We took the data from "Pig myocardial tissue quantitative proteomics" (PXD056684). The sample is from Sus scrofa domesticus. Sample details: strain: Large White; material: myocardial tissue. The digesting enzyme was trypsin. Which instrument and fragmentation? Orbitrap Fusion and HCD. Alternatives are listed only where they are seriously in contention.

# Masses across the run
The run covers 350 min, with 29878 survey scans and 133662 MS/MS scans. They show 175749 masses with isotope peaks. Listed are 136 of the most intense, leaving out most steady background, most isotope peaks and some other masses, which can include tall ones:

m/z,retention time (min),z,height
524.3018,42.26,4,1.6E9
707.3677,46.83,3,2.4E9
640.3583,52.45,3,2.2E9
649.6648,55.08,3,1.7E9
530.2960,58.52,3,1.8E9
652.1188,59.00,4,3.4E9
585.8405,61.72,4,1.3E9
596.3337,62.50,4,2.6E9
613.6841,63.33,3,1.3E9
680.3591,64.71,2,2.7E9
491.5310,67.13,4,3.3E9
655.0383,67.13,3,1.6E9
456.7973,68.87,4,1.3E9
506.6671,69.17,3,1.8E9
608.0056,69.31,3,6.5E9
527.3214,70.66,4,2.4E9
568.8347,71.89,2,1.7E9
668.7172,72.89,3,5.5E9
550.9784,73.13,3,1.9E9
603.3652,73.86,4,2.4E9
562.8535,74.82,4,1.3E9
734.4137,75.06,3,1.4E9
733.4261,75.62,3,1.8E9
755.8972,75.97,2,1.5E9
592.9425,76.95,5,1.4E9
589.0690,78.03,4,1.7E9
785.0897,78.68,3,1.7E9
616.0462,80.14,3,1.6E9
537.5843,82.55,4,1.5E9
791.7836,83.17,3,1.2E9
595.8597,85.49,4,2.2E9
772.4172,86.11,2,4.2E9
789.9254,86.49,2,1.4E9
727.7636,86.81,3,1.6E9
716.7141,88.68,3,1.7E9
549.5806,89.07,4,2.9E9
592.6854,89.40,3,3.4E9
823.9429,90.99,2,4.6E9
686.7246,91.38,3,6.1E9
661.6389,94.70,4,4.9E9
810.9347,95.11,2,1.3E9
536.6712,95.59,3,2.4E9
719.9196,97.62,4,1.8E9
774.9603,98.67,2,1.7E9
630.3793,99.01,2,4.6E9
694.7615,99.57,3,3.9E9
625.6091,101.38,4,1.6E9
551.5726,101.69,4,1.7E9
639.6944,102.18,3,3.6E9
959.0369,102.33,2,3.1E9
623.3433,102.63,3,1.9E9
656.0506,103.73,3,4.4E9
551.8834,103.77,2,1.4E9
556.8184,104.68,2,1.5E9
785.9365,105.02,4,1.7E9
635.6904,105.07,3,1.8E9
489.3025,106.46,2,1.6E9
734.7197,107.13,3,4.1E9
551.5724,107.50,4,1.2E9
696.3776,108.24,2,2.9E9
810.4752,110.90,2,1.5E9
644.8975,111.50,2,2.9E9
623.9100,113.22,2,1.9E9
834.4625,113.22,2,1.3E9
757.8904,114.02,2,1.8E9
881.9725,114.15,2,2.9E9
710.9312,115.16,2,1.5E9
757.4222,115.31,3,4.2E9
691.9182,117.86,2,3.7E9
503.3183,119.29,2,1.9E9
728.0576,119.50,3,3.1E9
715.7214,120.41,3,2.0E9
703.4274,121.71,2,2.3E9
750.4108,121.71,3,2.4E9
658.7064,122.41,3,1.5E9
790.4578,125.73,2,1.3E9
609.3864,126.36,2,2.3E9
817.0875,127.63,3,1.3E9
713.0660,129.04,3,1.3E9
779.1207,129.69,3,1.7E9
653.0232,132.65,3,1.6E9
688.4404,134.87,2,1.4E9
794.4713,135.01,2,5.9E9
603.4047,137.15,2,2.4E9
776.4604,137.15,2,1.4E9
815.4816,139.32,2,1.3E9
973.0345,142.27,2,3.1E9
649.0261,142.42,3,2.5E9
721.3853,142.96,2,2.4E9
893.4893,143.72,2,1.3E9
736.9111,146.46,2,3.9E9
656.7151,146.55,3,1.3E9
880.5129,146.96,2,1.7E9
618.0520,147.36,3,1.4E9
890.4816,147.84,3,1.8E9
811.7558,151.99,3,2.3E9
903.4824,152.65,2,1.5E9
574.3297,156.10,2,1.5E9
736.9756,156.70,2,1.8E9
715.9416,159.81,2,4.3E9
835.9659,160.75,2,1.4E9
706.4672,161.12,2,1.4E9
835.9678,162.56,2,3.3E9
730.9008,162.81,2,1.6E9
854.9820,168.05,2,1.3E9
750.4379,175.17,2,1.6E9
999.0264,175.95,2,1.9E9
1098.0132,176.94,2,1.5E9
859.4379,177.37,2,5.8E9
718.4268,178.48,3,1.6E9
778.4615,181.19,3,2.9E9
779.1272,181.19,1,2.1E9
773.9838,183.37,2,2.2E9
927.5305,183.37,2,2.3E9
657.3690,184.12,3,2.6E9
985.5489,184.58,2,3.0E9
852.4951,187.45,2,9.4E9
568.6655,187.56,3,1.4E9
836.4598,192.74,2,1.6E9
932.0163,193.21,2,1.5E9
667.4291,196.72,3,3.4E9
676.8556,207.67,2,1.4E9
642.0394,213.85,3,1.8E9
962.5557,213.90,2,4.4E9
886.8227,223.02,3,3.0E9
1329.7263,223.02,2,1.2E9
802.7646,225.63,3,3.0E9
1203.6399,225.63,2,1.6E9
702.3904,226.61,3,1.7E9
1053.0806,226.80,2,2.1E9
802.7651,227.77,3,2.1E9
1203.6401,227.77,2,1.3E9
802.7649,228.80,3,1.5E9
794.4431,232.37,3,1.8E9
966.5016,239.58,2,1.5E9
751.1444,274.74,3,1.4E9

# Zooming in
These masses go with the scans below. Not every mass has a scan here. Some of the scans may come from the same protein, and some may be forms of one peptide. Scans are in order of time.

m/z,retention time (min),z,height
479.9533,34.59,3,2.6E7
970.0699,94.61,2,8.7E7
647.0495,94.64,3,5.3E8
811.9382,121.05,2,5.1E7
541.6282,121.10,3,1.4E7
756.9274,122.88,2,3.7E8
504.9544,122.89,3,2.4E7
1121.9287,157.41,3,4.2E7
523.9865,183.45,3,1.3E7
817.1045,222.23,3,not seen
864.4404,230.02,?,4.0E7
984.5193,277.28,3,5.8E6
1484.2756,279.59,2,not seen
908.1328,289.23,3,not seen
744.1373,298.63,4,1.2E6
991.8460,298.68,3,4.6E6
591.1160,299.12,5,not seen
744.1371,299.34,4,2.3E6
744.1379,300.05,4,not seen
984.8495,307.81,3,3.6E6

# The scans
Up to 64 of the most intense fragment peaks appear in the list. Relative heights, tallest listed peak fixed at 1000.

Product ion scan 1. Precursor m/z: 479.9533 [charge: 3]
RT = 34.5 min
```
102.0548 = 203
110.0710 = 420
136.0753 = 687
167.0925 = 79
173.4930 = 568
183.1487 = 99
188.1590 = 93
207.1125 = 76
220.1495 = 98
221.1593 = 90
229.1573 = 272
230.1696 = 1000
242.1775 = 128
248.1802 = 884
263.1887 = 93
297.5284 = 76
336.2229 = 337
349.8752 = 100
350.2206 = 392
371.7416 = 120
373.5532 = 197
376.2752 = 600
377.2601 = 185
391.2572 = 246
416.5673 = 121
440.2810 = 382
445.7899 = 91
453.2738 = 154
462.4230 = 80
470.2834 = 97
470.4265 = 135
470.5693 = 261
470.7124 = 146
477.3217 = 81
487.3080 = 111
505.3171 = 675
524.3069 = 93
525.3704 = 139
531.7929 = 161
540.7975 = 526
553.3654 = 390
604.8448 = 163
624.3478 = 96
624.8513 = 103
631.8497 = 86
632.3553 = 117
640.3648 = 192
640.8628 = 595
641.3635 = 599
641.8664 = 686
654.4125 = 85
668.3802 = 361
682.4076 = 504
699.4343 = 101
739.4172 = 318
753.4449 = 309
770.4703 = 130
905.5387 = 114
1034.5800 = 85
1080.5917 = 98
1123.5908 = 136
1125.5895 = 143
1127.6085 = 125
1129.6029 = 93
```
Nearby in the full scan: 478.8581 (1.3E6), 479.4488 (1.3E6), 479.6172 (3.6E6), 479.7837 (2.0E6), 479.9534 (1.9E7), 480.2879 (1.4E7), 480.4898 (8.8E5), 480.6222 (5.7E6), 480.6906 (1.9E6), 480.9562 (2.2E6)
Ranking: {"[TMT6plex]-ARIEAYEK[TMT6plex]": "very strong"}
Source protein: ATP synthase peripheral stalk subunit d, mitochondrial (ATP5PD, A0A8D0MU98)
Peak assignments: 102.0548 imm. E | 136.0753 imm. Y | 220.1495 b2-H2O++ | 229.1573 b2++ | 230.1696 intact tag | 350.2206 b4++ | 376.2752 y1 | 440.2810 b2-NH3 | 487.3080 y2-H2O | 505.3171 y2 | 531.7929 b7++ | 553.3654 b3-NH3 | 668.3802 y3 | 682.4076 b4-NH3 | 699.4343 b4 | 739.4172 y4 | 753.4449 b5-NH3 | 770.4703 b5

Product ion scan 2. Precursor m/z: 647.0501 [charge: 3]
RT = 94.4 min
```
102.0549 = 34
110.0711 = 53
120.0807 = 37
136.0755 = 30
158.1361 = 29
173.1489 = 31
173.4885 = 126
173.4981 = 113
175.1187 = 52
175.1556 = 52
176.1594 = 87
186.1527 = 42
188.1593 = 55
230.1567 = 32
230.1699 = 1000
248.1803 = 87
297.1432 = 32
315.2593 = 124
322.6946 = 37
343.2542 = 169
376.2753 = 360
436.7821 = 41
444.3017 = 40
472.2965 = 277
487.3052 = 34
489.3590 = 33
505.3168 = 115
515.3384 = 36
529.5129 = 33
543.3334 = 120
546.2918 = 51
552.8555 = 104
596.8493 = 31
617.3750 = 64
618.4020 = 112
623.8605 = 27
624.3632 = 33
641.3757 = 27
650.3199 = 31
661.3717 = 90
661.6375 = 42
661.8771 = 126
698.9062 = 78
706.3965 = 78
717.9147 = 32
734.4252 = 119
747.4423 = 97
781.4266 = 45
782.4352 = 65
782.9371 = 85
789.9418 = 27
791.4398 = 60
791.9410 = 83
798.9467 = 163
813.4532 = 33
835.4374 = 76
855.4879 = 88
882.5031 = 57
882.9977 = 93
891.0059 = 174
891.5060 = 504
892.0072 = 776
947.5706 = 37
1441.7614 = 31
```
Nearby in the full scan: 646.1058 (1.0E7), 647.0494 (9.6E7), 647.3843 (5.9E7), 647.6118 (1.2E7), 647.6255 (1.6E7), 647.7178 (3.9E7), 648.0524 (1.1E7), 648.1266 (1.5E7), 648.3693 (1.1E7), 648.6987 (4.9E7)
Ranking: {"[TMT6plex]-IEAYEK[TMT6plex]ELEK[TMT6plex]": "very strong"}
Source protein: ATP synthase peripheral stalk subunit d, mitochondrial (ATP5PD, A0A8D0MU98)
Peak assignments: 102.0549 imm. E | 136.0755 imm. Y | 230.1699 intact tag | 315.2593 a1 | 343.2542 b1 | 376.2753 y1 | 444.3017 a2 | 472.2965 b2 | 487.3052 y2-H2O | 505.3168 y2 | 515.3384 a3 | 543.3334 b3 | 552.8555 y5++ | 596.8493 b6++ | 617.3750 y6++ | 618.4020 y3 | 641.3757 precursor-NH3+++ | 661.3717 b7++ | 661.8771 b7++ M+1 | 698.9062 y7++ | 706.3965 b4 | 717.9147 b8++ | 734.4252 y8++ | 747.4423 y4 | 782.4352 b9++ | 782.9371 b9++ M+1 | 789.9418 y9-H2O++ | 798.9467 y9++ | 835.4374 b5

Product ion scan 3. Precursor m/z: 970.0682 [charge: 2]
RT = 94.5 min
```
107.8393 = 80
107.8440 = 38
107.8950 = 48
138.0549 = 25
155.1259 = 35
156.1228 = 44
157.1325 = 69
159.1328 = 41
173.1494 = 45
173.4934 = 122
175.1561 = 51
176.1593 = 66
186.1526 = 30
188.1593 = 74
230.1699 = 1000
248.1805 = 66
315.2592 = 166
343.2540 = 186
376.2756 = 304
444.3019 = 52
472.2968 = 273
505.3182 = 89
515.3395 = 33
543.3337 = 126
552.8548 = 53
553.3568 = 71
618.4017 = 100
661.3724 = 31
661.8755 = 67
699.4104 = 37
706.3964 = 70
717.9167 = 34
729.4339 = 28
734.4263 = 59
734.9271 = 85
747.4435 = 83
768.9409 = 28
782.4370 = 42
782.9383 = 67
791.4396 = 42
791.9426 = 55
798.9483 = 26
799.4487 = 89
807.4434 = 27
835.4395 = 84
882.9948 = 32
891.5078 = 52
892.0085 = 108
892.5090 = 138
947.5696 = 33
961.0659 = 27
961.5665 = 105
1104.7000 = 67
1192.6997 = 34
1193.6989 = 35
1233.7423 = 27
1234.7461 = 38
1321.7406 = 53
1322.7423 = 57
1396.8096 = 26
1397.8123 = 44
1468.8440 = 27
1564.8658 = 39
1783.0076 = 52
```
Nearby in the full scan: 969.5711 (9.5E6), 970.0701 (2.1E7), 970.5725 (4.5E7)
Same neutral mass as scan 2, at another charge and at about the same time. The peaks in common include scan 2's b9++, y1, y2, y3, y4, y5++, y8++ and y9++.
Ranking: {"[TMT6plex]-IEAYEK[TMT6plex]ELEK[TMT6plex]": "very strong"}
Source protein: ATP synthase peripheral stalk subunit d, mitochondrial (ATP5PD, A0A8D0MU98)
Peak assignments: 230.1699 intact tag | 315.2592 a1 | 343.2540 b1 | 376.2756 y1 | 444.3019 a2 | 472.2968 b2 | 505.3182 y2 | 515.3395 a3 | 543.3337 b3 | 552.8548 y5++ | 553.3568 y5++ M+1 | 618.4017 y3 | 661.3724 b7++ | 706.3964 b4 | 717.9167 b8++ | 729.4339 y4-H2O | 734.4263 y8++ | 734.9271 y8++ M+1 | 747.4435 y4 | 782.4370 b9++ | 782.9383 b9++ M+1 | 798.9483 y9++ | 807.4434 a5 | 835.4395 b5 | 961.0659 precursor-H2O++ | 961.5665 precursor-NH3++ | 1104.7000 y5 | 1192.6997 b6 | 1193.6989 b6 M+1 | 1233.7423 y6 | 1234.7461 y6 M+1 | 1321.7406 b7 | 1322.7423 b7 M+1 | 1396.8096 y7 | 1397.8123 y7 M+1

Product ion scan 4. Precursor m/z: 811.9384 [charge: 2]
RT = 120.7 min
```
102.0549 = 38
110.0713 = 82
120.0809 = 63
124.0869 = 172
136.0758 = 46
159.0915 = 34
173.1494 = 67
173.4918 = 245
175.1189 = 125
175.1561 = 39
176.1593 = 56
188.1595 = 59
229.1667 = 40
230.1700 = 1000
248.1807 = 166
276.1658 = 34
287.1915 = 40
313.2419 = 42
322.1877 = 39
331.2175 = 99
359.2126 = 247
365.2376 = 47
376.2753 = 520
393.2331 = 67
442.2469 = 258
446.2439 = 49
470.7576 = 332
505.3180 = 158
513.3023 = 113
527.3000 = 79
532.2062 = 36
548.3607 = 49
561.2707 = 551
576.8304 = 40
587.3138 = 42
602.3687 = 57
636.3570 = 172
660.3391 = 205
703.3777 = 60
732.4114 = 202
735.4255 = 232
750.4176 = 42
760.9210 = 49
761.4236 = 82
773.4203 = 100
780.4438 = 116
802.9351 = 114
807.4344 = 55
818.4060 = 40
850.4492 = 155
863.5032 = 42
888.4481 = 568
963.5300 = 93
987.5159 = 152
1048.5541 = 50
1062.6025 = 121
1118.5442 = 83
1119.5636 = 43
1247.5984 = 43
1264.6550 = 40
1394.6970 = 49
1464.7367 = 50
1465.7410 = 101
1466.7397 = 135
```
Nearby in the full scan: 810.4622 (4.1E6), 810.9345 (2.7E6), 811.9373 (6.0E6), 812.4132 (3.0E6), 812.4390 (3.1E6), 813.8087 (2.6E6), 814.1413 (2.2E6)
Ranking: {"[TMT6plex]-ESDVIDVMEK[TMT6plex]": "very strong"}
Source protein: Sorbin and SH3 domain-containing protein 2 (A0A8D0NNP4)
Peak assignments: 102.0549 imm. E | 230.1700 intact tag | 331.2175 a1 | 359.2126 b1 | 376.2753 y1 | 446.2439 b2 | 505.3180 y2 | 561.2707 b3 | 636.3570 y3 | 660.3391 b4 | 735.4255 y4 | 773.4203 b5 | 802.9351 precursor-H2O++ | 850.4492 y5 | 888.4481 b6 | 963.5300 y6 | 987.5159 b7 | 1062.6025 y7 | 1118.5442 b8 | 1247.5984 b9 | 1264.6550 y9

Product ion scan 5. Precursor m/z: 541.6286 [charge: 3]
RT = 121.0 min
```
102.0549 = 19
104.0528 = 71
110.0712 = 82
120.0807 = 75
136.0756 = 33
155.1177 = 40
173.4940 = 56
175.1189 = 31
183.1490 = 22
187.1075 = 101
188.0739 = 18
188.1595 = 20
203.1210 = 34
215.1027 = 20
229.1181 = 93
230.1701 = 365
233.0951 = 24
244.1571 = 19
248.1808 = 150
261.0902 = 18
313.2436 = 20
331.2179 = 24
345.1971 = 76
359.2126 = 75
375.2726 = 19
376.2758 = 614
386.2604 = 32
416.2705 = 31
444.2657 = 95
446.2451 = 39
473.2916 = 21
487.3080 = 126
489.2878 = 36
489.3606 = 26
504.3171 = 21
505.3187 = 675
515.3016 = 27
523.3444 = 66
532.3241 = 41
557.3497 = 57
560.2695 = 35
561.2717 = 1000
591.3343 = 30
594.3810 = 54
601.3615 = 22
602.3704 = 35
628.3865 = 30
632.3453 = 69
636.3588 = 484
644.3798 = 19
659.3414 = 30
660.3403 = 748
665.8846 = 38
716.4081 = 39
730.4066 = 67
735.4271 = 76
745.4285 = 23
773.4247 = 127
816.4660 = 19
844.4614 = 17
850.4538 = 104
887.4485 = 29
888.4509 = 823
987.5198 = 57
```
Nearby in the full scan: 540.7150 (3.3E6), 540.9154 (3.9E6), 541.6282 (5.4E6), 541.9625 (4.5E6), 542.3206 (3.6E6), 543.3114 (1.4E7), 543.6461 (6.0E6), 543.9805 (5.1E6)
The same neutral mass as scan 4, in a different charge state and at about the same time. Shared peaks include scan 4's b5, b6, b7, y1, y2, y3, y4 and y5.
Ranking: {"[TMT6plex]-ESDVIDVMEK[TMT6plex]": "very strong"}
Source protein: Sorbin and SH3 domain-containing protein 2 (A0A8D0NNP4)
Peak assignments: 102.0549 imm. E | 104.0528 imm. M | 187.1075 internal DV-CO | 215.1027 internal DV | 229.1181 internal ID | 230.1701 intact tag | 233.0951 internal ME-CO | 244.1571 y2-H2O++ | 261.0902 internal ME | 331.2179 a1 | 359.2126 b1 | 376.2758 y1 | 446.2451 b2 | 487.3080 y2-H2O | 505.3187 y2 | 561.2717 b3 | 632.3453 a4 | 636.3588 y3 | 660.3403 b4 | 735.4271 y4 | 745.4285 a5 | 773.4247 b5 | 850.4538 y5 | 888.4509 b6 | 987.5198 b7

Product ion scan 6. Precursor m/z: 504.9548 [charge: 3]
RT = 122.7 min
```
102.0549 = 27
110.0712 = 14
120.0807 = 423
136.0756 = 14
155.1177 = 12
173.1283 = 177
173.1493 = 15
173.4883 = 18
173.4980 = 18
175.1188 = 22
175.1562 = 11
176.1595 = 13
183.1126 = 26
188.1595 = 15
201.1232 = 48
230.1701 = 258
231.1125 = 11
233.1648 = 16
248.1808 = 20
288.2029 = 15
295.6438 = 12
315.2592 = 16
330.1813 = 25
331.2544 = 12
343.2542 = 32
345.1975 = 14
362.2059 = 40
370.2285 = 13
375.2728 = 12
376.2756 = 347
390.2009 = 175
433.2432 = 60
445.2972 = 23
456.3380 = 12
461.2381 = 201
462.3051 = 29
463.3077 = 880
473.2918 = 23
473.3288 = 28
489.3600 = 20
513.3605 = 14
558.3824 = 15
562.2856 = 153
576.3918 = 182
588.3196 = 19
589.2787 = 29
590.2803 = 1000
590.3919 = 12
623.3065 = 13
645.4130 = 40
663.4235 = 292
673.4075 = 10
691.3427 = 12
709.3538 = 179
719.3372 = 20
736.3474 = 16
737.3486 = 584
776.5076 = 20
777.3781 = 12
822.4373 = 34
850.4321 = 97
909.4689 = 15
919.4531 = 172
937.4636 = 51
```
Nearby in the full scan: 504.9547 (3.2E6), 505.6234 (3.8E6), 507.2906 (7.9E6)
Ranking: {"[TMT6plex]-C[Carbamidomethyl]AEFLSLSK[TMT6plex]": "very strong"}
Source protein: ATP synthase peripheral stalk subunit d, mitochondrial (ATP5PD, A0A8D0MU98)
Peak assignments: 102.0549 imm. E | 120.0807 imm. F | 173.1283 internal LS-CO | 183.1126 internal LS-H2O | 201.1232 internal LS | 230.1701 intact tag | 362.2059 a1 | 376.2756 y1 | 390.2009 b1 | 433.2432 a2 | 445.2972 y2-H2O | 461.2381 b2 | 463.3077 y2 | 558.3824 y3-H2O | 562.2856 a3 | 576.3918 y3 | 590.2803 b3 | 645.4130 y4-H2O | 663.4235 y4 | 709.3538 a4 | 719.3372 b4-H2O | 737.3486 b4 | 776.5076 y5 | 822.4373 a5 | 850.4321 b5 | 909.4689 a6 | 919.4531 b6-H2O | 937.4636 b6

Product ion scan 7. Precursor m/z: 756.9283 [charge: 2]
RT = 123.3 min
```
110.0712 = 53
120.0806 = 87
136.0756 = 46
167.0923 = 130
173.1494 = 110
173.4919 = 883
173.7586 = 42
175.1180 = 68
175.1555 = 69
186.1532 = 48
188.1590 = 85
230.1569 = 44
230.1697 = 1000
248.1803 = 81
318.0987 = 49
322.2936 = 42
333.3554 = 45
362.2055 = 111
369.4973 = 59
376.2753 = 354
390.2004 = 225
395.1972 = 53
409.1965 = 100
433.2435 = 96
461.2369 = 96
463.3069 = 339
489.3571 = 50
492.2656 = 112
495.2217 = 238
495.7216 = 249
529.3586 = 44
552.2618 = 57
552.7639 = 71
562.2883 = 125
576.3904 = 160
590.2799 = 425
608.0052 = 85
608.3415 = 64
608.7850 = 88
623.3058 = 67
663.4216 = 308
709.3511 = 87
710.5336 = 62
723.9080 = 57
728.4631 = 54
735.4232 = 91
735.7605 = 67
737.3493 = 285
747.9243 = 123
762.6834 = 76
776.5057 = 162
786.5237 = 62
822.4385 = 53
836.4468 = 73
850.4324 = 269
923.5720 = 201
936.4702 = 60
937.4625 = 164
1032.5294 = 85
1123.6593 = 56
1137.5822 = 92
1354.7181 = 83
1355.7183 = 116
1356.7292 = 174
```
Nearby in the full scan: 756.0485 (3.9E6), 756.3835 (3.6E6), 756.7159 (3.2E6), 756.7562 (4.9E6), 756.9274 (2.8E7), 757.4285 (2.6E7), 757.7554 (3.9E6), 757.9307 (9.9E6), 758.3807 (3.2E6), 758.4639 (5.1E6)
The same neutral mass as scan 6, at another charge. The peaks in common include that scan's b4, b5, b6, y1, y2, y3, y4 and y5.
Ranking: {"[TMT6plex]-C[Carbamidomethyl]AEFLSLSK[TMT6plex]": "very strong"}
Source protein: ATP synthase peripheral stalk subunit d, mitochondrial (ATP5PD, A0A8D0MU98)
Peak assignments: 120.0806 imm. F | 230.1697 intact tag | 362.2055 a1 | 376.2753 y1 | 390.2004 b1 | 433.2435 a2 | 461.2369 b2 | 463.3069 y2 | 562.2883 a3 | 576.3904 y3 | 590.2799 b3 | 663.4216 y4 | 709.3511 a4 | 737.3493 b4 | 747.9243 precursor-H2O++ | 776.5057 y5 | 822.4385 a5 | 850.4324 b5 | 923.5720 y6 | 937.4625 b6 | 1032.5294 b7-H2O | 1123.6593 y8 | 1137.5822 b8

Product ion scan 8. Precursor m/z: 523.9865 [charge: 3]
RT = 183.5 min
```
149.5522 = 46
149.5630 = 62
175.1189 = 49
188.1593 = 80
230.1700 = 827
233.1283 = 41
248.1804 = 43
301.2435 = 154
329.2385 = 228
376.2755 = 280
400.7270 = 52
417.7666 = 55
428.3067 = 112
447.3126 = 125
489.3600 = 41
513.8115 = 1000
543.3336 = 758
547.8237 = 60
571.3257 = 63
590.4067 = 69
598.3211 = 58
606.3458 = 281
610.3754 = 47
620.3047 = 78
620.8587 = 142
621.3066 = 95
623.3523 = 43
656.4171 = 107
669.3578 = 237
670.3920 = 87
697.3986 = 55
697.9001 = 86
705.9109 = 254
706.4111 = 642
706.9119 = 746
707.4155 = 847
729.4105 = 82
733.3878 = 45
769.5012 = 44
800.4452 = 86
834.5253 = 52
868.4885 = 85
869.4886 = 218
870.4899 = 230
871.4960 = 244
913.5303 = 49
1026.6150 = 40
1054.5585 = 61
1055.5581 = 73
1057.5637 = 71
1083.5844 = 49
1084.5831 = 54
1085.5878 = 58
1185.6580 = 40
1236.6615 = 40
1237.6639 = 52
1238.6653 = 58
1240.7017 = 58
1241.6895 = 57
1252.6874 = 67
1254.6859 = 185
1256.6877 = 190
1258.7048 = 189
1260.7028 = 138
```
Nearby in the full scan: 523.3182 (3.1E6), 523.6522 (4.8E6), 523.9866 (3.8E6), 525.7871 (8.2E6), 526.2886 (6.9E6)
Ranking: {"[TMT6plex]-VVDQAQRRVLR isolated at M+1": "moderate"}
Source protein: Actin-related protein 3B isoform 1 (A0A8X9AEU2), if the peptide is right
Peak assignments: 175.1189 y1 | 230.1700 intact tag | 301.2435 a1 | 329.2385 b1 | 428.3067 b2 | 513.8115 y8++ | 543.3336 b3 | 571.3257 y9++ | 620.8587 y10++ | 870.4899 b6 | 871.4960 b6 M+1 | 1026.6150 y8 | 1240.7017 y10

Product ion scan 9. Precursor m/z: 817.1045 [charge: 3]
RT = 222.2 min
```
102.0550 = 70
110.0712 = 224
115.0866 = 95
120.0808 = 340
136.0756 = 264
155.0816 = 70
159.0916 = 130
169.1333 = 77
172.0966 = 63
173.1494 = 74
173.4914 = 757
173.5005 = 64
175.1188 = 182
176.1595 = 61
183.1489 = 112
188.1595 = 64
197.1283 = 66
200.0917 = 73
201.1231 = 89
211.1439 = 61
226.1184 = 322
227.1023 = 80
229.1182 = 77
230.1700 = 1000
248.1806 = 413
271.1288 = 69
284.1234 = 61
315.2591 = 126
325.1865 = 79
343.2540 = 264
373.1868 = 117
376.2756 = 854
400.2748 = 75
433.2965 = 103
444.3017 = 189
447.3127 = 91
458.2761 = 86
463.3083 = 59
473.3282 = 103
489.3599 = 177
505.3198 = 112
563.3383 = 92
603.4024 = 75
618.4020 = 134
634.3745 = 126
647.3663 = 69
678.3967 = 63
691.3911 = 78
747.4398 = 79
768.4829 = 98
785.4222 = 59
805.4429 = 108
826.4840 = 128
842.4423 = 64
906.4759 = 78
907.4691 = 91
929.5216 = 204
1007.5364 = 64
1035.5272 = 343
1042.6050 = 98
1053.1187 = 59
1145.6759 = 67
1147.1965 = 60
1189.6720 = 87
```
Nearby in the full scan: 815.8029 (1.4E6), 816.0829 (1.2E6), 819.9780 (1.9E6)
Ranking: {"[TMT6plex]-LGYAGNTEPQFIIPSC[Carbamidomethyl]IAIR": "very strong"}
Source protein: Actin-related protein 3B isoform 1 (A0A8X9AEU2)
Peak assignments: 102.0550 imm. E | 120.0808 imm. F | 136.0756 imm. Y | 175.1188 y1 | 230.1700 intact tag | 315.2591 a1 | 343.2540 b1 | 373.1868 internal PQF | 400.2748 b2 | 563.3383 b3 | 634.3745 b4 | 691.3911 b5 | 805.4429 b6 | 929.5216 y8 | 1007.5364 a8 | 1035.5272 b8 | 1042.6050 y9 | 1189.6720 y10

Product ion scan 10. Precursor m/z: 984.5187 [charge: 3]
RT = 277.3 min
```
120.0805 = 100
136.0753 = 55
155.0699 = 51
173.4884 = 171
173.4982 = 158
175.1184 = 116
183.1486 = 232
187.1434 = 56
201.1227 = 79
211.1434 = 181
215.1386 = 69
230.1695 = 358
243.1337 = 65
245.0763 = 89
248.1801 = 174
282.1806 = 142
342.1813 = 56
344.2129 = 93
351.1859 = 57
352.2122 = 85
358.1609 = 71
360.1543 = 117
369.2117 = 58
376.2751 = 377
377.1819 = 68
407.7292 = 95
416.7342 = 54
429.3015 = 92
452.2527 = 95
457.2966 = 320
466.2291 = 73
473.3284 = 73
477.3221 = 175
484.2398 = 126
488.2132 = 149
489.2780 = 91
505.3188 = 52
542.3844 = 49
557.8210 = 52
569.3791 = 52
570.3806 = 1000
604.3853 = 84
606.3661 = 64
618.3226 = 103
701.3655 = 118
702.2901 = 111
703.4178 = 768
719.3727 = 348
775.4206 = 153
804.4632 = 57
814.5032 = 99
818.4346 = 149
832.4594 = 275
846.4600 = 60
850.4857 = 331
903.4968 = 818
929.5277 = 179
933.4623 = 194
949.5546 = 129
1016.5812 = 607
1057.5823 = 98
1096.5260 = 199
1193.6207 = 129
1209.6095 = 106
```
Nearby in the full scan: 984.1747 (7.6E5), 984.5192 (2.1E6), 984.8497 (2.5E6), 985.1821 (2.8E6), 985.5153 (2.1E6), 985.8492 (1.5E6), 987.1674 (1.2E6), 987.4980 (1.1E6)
Ranking: {"[TMT6plex]-NIIPFDQMTIEDLNEVFPETK[TMT6plex]": "very strong"}
Source protein: ATP synthase peripheral stalk subunit d, mitochondrial (ATP5PD, A0A8D0MU98)
Peak assignments: 120.0805 imm. F | 230.1695 intact tag | 344.2129 b1 | 352.2122 y4++ | 358.1609 internal IED | 360.1543 internal PFD | 376.2751 y1 | 429.3015 a2 | 457.2966 b2 | 477.3221 y2 | 488.2132 internal PFDQ | 542.3844 a3 | 570.3806 b3 | 606.3661 y3 | 703.4178 y4 | 814.5032 b5 | 850.4857 y5 | 929.5277 b6 | 949.5546 y6 | 1057.5823 b7
Probable co-eluting peptide: [TMT6plex]-GTETTLALPIASDLELYDVTENSLR, 3+, precursor 984.18. Ions: 175.1184 y1 | 489.2780 y4 | 618.3226 y5 | 719.3727 b5 | 818.4346 y7 | 832.4594 b6 | 903.4968 b7 | 933.4623 y8 | 1016.5812 b8 | 1096.5260 y9 | 1209.6095 y10

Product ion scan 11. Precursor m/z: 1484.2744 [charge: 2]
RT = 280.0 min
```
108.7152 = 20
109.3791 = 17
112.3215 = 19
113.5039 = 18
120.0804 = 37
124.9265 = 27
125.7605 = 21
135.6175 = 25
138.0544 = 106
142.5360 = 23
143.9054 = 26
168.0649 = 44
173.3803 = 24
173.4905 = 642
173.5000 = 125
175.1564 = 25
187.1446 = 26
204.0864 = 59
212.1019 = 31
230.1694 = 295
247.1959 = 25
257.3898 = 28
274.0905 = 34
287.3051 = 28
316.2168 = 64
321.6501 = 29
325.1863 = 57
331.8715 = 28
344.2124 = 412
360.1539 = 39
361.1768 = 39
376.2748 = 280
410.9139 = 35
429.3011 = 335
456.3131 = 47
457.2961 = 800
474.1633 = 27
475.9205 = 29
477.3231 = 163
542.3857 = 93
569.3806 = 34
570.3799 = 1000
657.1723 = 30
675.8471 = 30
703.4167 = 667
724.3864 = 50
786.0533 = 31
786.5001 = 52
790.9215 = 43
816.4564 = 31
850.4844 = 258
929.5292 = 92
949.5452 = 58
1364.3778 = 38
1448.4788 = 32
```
Relative to scan 10, the neutral mass is about 16.00 Da heavier. Recurring here: that scan's b2, b3, b6, y1, y2, y4, y5 and y6.
Ranking: {"[TMT6plex]-NIIPFDQM[Oxidation]TIEDLNEVFPETK[TMT6plex]": "strong"}
Source protein: ATP synthase peripheral stalk subunit d, mitochondrial (ATP5PD, A0A8D0MU98)
Peak assignments: 120.0804 imm. F | 230.1694 intact tag | 316.2168 a1 | 344.2124 b1 | 360.1539 internal PFD | 376.2748 y1 | 429.3011 a2 | 457.2961 b2 | 477.3231 y2 | 542.3857 a3 | 570.3799 b3 | 703.4167 y4 | 850.4844 y5 | 929.5292 b6 | 949.5452 y6

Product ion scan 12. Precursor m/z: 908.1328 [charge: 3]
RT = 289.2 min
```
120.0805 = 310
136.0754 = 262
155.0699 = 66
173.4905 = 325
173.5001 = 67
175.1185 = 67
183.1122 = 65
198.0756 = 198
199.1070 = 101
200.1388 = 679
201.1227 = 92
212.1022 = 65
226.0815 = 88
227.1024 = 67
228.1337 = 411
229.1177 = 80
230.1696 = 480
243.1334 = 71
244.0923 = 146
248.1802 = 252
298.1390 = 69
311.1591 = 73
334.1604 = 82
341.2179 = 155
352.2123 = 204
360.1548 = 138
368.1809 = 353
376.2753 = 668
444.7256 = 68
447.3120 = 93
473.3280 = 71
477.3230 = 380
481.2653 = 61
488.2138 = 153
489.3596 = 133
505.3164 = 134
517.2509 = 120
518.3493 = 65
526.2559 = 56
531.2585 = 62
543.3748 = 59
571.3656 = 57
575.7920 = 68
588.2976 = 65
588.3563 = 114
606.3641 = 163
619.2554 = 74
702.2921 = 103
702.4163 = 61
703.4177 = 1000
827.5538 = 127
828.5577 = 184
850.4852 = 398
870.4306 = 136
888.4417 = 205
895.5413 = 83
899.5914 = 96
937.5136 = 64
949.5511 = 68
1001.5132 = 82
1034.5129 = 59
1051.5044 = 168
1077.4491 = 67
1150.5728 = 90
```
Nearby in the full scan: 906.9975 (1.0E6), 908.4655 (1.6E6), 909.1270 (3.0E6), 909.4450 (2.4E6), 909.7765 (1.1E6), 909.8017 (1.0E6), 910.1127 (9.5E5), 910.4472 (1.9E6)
Compared with scan 10, the neutral mass is about 229.16 Da lighter. The peaks in common include scan 10's y1, y2, y3, y4, y4++, y5 and y6. Shifted by that mass: that scan's b2 to 228.1337, b3 to 341.2179.
Ranking: {"NIIPFDQMTIEDLNEVFPETK[TMT6plex]": "strong"}
Source protein: ATP synthase peripheral stalk subunit d, mitochondrial (ATP5PD, A0A8D0MU98)
Peak assignments: 120.0805 imm. F | 199.1070 internal PE-CO | 200.1388 a2 | 201.1227 internal DL-CO | 227.1024 internal PE | 228.1337 b2 | 229.1177 internal DL | 230.1696 intact tag | 243.1334 internal IE | 244.0923 internal DQ | 341.2179 b3 | 352.2123 y4++ | 360.1548 internal PFD | 376.2753 y1 | 477.3230 y2 | 488.2138 internal PFDQ | 588.3563 y3-H2O | 606.3641 y3 | 619.2554 internal PFDQM | 703.4177 y4 | 850.4852 y5 | 949.5511 y6

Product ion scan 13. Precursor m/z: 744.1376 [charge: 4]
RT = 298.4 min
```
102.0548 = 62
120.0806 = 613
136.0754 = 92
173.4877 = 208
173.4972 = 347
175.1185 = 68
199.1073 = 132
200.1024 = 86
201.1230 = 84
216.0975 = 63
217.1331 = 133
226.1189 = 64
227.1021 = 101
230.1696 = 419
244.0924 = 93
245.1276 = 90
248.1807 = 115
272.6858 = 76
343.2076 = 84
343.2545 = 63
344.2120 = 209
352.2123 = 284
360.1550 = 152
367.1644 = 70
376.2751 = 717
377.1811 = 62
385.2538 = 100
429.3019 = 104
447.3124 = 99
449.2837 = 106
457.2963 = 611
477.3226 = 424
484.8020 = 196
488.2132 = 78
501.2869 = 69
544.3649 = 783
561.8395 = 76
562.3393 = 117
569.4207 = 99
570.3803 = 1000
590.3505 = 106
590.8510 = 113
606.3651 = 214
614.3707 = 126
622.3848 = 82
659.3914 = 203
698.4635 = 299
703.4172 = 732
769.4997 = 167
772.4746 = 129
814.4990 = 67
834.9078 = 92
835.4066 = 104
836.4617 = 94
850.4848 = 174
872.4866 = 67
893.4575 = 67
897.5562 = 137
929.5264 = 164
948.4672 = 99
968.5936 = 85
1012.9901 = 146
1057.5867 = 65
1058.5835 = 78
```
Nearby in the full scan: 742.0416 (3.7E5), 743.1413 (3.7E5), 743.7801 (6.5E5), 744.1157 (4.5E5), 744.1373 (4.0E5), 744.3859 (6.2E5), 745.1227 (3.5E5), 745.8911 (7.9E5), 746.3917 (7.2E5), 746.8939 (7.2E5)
Relative to scan 10, this peptide measures about 21.99 Da heavier. The peaks in common include that scan's b6, b7, y1, y2, y3, y4, y4++ and y5.
Ranking: {"[TMT6plex]-NIIPFDQMTIEDLNEVFPETK[TMT6plex] with a sodium ion in place of a proton (+21.982 Da) (unlocalised)": "strong"}
Source protein: ATP synthase peripheral stalk subunit d, mitochondrial (ATP5PD, A0A8D0MU98)
Peak assignments: 102.0548 imm. E | 120.0806 imm. F | 199.1073 internal PE-CO | 216.0975 internal DQ-CO | 217.1331 internal PF-CO | 227.1021 internal PE | 230.1696 intact tag | 244.0924 internal DQ | 245.1276 internal PF | 343.2076 y4-H2O++ | 344.2120 b1 | 352.2123 y4++ | 360.1550 internal PFD | 376.2751 y1 | 429.3019 a2 | 457.2963 b2 | 477.3226 y2 | 488.2132 internal PFDQ | 570.3803 b3 | 606.3651 y3 | 703.4172 y4 | 814.4990 b5 | 850.4848 y5 | 893.4575 y13++ | 929.5264 b6 | 1057.5867 b7 | 1058.5835 b7 M+1

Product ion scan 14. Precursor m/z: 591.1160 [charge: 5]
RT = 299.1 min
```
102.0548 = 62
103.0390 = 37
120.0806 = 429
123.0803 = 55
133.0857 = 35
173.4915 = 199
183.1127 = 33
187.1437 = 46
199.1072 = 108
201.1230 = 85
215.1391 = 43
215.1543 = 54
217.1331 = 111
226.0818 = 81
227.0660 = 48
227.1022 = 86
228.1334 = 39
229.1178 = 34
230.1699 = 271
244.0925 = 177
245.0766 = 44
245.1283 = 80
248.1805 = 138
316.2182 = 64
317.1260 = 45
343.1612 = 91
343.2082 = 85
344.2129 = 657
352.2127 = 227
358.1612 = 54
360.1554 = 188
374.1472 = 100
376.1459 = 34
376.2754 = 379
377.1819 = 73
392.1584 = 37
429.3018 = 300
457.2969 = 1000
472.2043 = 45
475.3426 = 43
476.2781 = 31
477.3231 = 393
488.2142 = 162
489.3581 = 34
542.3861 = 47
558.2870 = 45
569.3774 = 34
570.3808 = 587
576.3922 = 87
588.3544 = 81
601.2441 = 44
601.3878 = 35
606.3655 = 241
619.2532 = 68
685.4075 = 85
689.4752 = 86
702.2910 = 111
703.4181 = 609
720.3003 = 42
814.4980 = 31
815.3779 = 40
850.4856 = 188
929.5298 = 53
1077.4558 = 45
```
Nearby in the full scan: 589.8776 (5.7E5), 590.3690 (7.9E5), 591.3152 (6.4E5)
Same neutral mass as scan 10, at another charge, but 22 min later. Recurring here: scan 10's b5, b6, y1, y2, y3, y4, y4++ and y5.
Ranking: {"[TMT6plex]-NIIPFDQMTIEDLNEVFPETK[TMT6plex]": "very strong"}
Source protein: ATP synthase peripheral stalk subunit d, mitochondrial (ATP5PD, A0A8D0MU98)
Peak assignments: 102.0548 imm. E | 120.0806 imm. F | 187.1437 internal TI-CO | 199.1072 internal PE-CO | 201.1230 internal DL-CO | 215.1391 internal TI | 217.1331 internal PF-CO | 227.0660 internal ED-H2O | 227.1022 internal PE | 228.1334 internal LN | 229.1178 internal DL | 230.1699 intact tag | 244.0925 internal DQ | 245.0766 internal ED | 245.1283 internal PF | 316.2182 a1 | 343.1612 internal DLN | 343.2082 y4-H2O++ | 344.2129 b1 | 352.2127 y4++ | 358.1612 internal IED | 360.1554 internal PFD | 376.2754 y1 | 429.3018 a2 | 457.2969 b2 | 472.2043 internal EDLN | 477.3231 y2 | 488.2142 internal PFDQ | 542.3861 a3 | 570.3808 b3 | 588.3544 y3-H2O | 606.3655 y3 | 619.2532 internal PFDQM | 685.4075 y4-H2O | 703.4181 y4 | 720.3003 internal PFDQMT | 814.4980 b5 | 850.4856 y5 | 929.5298 b6

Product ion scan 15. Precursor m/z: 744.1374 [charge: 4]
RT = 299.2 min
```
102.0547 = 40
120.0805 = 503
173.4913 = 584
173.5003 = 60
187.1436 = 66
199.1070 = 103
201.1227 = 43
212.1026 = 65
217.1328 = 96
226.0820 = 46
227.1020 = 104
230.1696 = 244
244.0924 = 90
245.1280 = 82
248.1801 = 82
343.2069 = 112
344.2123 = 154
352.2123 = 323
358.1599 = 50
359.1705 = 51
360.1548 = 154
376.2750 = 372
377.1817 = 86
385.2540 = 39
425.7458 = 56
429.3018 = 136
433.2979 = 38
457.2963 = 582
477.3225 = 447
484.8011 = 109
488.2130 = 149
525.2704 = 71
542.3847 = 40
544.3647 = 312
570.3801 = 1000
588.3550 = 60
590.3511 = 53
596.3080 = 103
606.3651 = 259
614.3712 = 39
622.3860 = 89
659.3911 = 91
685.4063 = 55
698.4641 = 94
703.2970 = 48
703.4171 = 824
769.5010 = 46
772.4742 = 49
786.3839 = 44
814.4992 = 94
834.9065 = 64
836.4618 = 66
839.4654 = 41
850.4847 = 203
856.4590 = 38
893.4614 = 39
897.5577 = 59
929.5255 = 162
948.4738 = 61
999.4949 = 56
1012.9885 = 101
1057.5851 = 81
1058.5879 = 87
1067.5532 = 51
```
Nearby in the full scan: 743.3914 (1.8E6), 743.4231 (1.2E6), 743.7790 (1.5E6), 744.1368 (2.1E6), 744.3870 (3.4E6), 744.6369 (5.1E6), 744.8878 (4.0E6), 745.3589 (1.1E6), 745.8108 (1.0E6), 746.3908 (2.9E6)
The same precursor as scan 13. A modification may sit on another residue here, which would move the fragments between the two sites. Shared peaks include scan 13's b7, y1, y2, y3, y4, y4++, y5 and y13++.
Ranking: {"[TMT6plex]-NIIPFDQMTIEDLNEVFPETK[TMT6plex] with a sodium ion in place of a proton (+21.982 Da) (unlocalised)": "strong"}
Source protein: ATP synthase peripheral stalk subunit d, mitochondrial (ATP5PD, A0A8D0MU98)
Peak assignments: 102.0547 imm. E | 120.0805 imm. F | 199.1070 internal PE-CO | 217.1328 internal PF-CO | 227.1020 internal PE | 230.1696 intact tag | 244.0924 internal DQ | 245.1280 internal PF | 343.2069 y4-H2O++ | 344.2123 b1 | 352.2123 y4++ | 360.1548 internal PFD | 376.2750 y1 | 425.7458 y5++ | 429.3018 a2 | 457.2963 b2 | 477.3225 y2 | 488.2130 internal PFDQ | 542.3847 a3 | 570.3801 b3 | 588.3550 y3-H2O | 606.3651 y3 | 685.4063 y4-H2O | 703.4171 y4 | 786.3839 y11++ | 814.4992 b5 | 850.4847 y5 | 893.4614 y13++ | 929.5255 b6 | 1057.5851 b7 | 1058.5879 b7 M+1

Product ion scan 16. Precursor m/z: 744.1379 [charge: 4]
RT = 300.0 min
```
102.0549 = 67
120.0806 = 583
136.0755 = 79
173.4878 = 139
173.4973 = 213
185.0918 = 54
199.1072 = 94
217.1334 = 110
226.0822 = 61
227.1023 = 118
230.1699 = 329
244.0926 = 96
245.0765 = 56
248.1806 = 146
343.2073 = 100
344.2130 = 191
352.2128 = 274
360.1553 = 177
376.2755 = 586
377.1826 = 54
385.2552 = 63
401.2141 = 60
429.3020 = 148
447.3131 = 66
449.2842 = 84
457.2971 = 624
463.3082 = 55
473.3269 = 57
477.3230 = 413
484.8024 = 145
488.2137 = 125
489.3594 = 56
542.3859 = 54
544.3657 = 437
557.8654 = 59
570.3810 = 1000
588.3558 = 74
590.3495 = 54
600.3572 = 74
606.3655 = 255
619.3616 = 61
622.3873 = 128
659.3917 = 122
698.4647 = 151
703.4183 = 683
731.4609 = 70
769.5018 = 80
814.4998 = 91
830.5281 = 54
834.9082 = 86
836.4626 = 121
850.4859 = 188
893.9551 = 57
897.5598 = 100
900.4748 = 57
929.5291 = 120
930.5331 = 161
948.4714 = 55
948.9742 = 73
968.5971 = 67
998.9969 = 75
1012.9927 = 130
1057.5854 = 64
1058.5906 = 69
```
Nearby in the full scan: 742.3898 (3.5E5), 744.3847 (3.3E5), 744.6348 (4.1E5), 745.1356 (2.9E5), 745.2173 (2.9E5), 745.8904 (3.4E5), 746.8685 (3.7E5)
The same precursor as scan 13, but 2 min later. A modification may sit on another residue here, which would move the fragments between the two sites. Recurring here: scan 13's b6, b7, y1, y2, y3, y4, y4++ and y5.
Ranking: {"[TMT6plex]-NIIPFDQMTIEDLNEVFPETK[TMT6plex] plus a sodium ion in place of a proton (+21.982 Da), site not determined": "strong"}
Source protein: ATP synthase peripheral stalk subunit d, mitochondrial (ATP5PD, A0A8D0MU98)
Peak assignments: 102.0549 imm. E | 120.0806 imm. F | 199.1072 internal PE-CO | 227.1023 internal PE | 230.1699 intact tag | 244.0926 internal DQ | 343.2073 y4-H2O++ | 344.2130 b1 | 352.2128 y4++ | 360.1553 internal PFD | 376.2755 y1 | 429.3020 a2 | 457.2971 b2 | 477.3230 y2 | 488.2137 internal PFDQ | 542.3859 a3 | 570.3810 b3 | 588.3558 y3-H2O | 606.3655 y3 | 703.4183 y4 | 814.4998 b5 | 850.4859 y5 | 929.5291 b6 | 1057.5854 b7 | 1058.5906 b7 M+1

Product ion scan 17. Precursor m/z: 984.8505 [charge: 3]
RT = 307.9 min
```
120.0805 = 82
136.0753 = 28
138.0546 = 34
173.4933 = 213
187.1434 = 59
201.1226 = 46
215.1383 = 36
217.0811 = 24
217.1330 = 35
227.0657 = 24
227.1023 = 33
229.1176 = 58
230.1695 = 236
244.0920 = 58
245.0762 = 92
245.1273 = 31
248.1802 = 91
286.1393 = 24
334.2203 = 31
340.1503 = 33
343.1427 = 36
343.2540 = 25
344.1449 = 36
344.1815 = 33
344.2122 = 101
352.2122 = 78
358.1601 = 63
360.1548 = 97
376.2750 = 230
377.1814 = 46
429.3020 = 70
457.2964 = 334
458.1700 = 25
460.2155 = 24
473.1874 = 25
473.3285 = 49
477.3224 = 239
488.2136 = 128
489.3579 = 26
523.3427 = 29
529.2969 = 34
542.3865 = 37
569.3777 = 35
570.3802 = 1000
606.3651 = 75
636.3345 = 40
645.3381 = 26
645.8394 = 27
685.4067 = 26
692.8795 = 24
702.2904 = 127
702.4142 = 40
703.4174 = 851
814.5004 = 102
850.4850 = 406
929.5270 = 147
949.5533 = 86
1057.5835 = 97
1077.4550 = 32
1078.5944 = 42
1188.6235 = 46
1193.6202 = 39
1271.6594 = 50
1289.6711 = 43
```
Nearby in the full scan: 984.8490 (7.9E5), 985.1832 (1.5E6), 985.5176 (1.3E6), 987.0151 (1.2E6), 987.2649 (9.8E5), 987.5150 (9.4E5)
Compared with scan 14, the neutral mass is about 0.99 Da heavier. Recurring here: scan 14's b5, b6, y1, y2, y3, y4, y4++ and y5.
Ranking: {"[TMT6plex]-NIIPFDQMTIEDLN[Deamidated]EVFPETK[TMT6plex]": "strong", "[TMT6plex]-NIIPFDQMTIEDLNEVFPETK[TMT6plex] isolated at M+1": "very weak"}
Source protein: ATP synthase peripheral stalk subunit d, mitochondrial (ATP5PD, A0A8D0MU98)
Peak assignments, taking the likeliest candidate: 120.0805 imm. F | 187.1434 internal TI-CO | 201.1226 internal DL-CO | 215.1383 internal TI | 217.0811 internal ED-CO | 217.1330 internal PF-CO | 227.0657 internal ED-H2O | 227.1023 internal PE | 229.1176 internal DL | 230.1695 intact tag | 244.0920 internal DQ | 245.0762 internal ED | 245.1273 internal PF | 340.1503 internal IED-H2O | 344.1449 internal DLN[Deamidated] | 344.1815 internal TIE | 344.2122 b1 | 352.2122 y4++ | 358.1601 internal IED | 360.1548 internal PFD | 376.2750 y1 | 429.3020 a2 | 457.2964 b2 | 473.1874 internal EDLN[Deamidated] | 477.3224 y2 | 488.2136 internal PFDQ | 542.3865 a3 | 570.3802 b3 | 606.3651 y3 | 645.3381 y9-NH3++ | 645.8394 y9-NH3++ M+1 | 685.4067 y4-H2O | 703.4174 y4 | 814.5004 b5 | 850.4850 y5 | 929.5270 b6 | 949.5533 y6 | 1057.5835 b7 | 1078.5944 y7 | 1188.6235 b8 | 1193.6202 y8 | 1271.6594 b9-H2O | 1289.6711 b9

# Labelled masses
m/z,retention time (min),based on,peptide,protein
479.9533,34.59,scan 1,[TMT6plex]-ARIEAYEK[TMT6plex],ATP5PD
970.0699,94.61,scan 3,[TMT6plex]-IEAYEK[TMT6plex]ELEK[TMT6plex],ATP5PD
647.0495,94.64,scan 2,[TMT6plex]-IEAYEK[TMT6plex]ELEK[TMT6plex],ATP5PD
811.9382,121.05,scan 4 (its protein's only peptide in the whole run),[TMT6plex]-ESDVIDVMEK[TMT6plex],Sorbin and SH3 domain-containing protein 2 (A0A8D0NNP4) (rests on one peptide)
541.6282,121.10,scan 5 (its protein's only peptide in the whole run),[TMT6plex]-ESDVIDVMEK[TMT6plex],Sorbin and SH3 domain-containing protein 2 (A0A8D0NNP4) (rests on one peptide)
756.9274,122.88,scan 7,[TMT6plex]-C[Carbamidomethyl]AEFLSLSK[TMT6plex],ATP5PD
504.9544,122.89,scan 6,[TMT6plex]-C[Carbamidomethyl]AEFLSLSK[TMT6plex],ATP5PD
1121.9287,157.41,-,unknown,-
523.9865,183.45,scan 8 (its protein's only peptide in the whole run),[TMT6plex]-VVDQAQRRVLR isolated at M+1 (uncertain),"Actin-related protein 3B isoform 1 (A0A8X9AEU2), if the peptide is right (rests on one peptide)"
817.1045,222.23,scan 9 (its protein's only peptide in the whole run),[TMT6plex]-LGYAGNTEPQFIIPSC[Carbamidomethyl]IAIR,Actin-related protein 3B isoform 1 (A0A8X9AEU2) (rests on one peptide)
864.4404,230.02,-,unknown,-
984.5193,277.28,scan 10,[TMT6plex]-NIIPFDQMTIEDLNEVFPETK[TMT6plex],ATP5PD
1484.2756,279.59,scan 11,[TMT6plex]-NIIPFDQM[Oxidation]TIEDLNEVFPETK[TMT6plex],ATP5PD
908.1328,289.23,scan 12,NIIPFDQMTIEDLNEVFPETK[TMT6plex],ATP5PD
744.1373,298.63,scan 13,[TMT6plex]-NIIPFDQMTIEDLNEVFPETK[TMT6plex] + a sodium ion in place of a proton (+21.982 Da) (site open),ATP5PD
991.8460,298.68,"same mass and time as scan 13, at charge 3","[TMT6plex]-NIIPFDQMTIEDLNEVFPETK[TMT6plex], carrying a sodium ion in place of a proton (+21.982 Da) at an undetermined site",ATP5PD
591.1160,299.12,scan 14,[TMT6plex]-NIIPFDQMTIEDLNEVFPETK[TMT6plex],ATP5PD
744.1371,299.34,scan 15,[TMT6plex]-NIIPFDQMTIEDLNEVFPETK[TMT6plex] with a sodium ion in place of a proton (+21.982 Da); the site is not settled,ATP5PD
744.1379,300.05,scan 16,[TMT6plex]-NIIPFDQMTIEDLNEVFPETK[TMT6plex] + a sodium ion in place of a proton (+21.982 Da) (site open),ATP5PD
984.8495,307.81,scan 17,[TMT6plex]-NIIPFDQMTIEDLN[Deamidated]EVFPETK[TMT6plex],ATP5PD

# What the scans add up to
- Scans 1, 2, 3, 6, 7, 10, 11, 12, 13, 14, 15, 16 and 17: 4 peptides of ATP synthase peripheral stalk subunit d, mitochondrial (ATP5PD, A0A8D0MU98). These scans cover residues 111-131 and 134-154 of its 171 residues.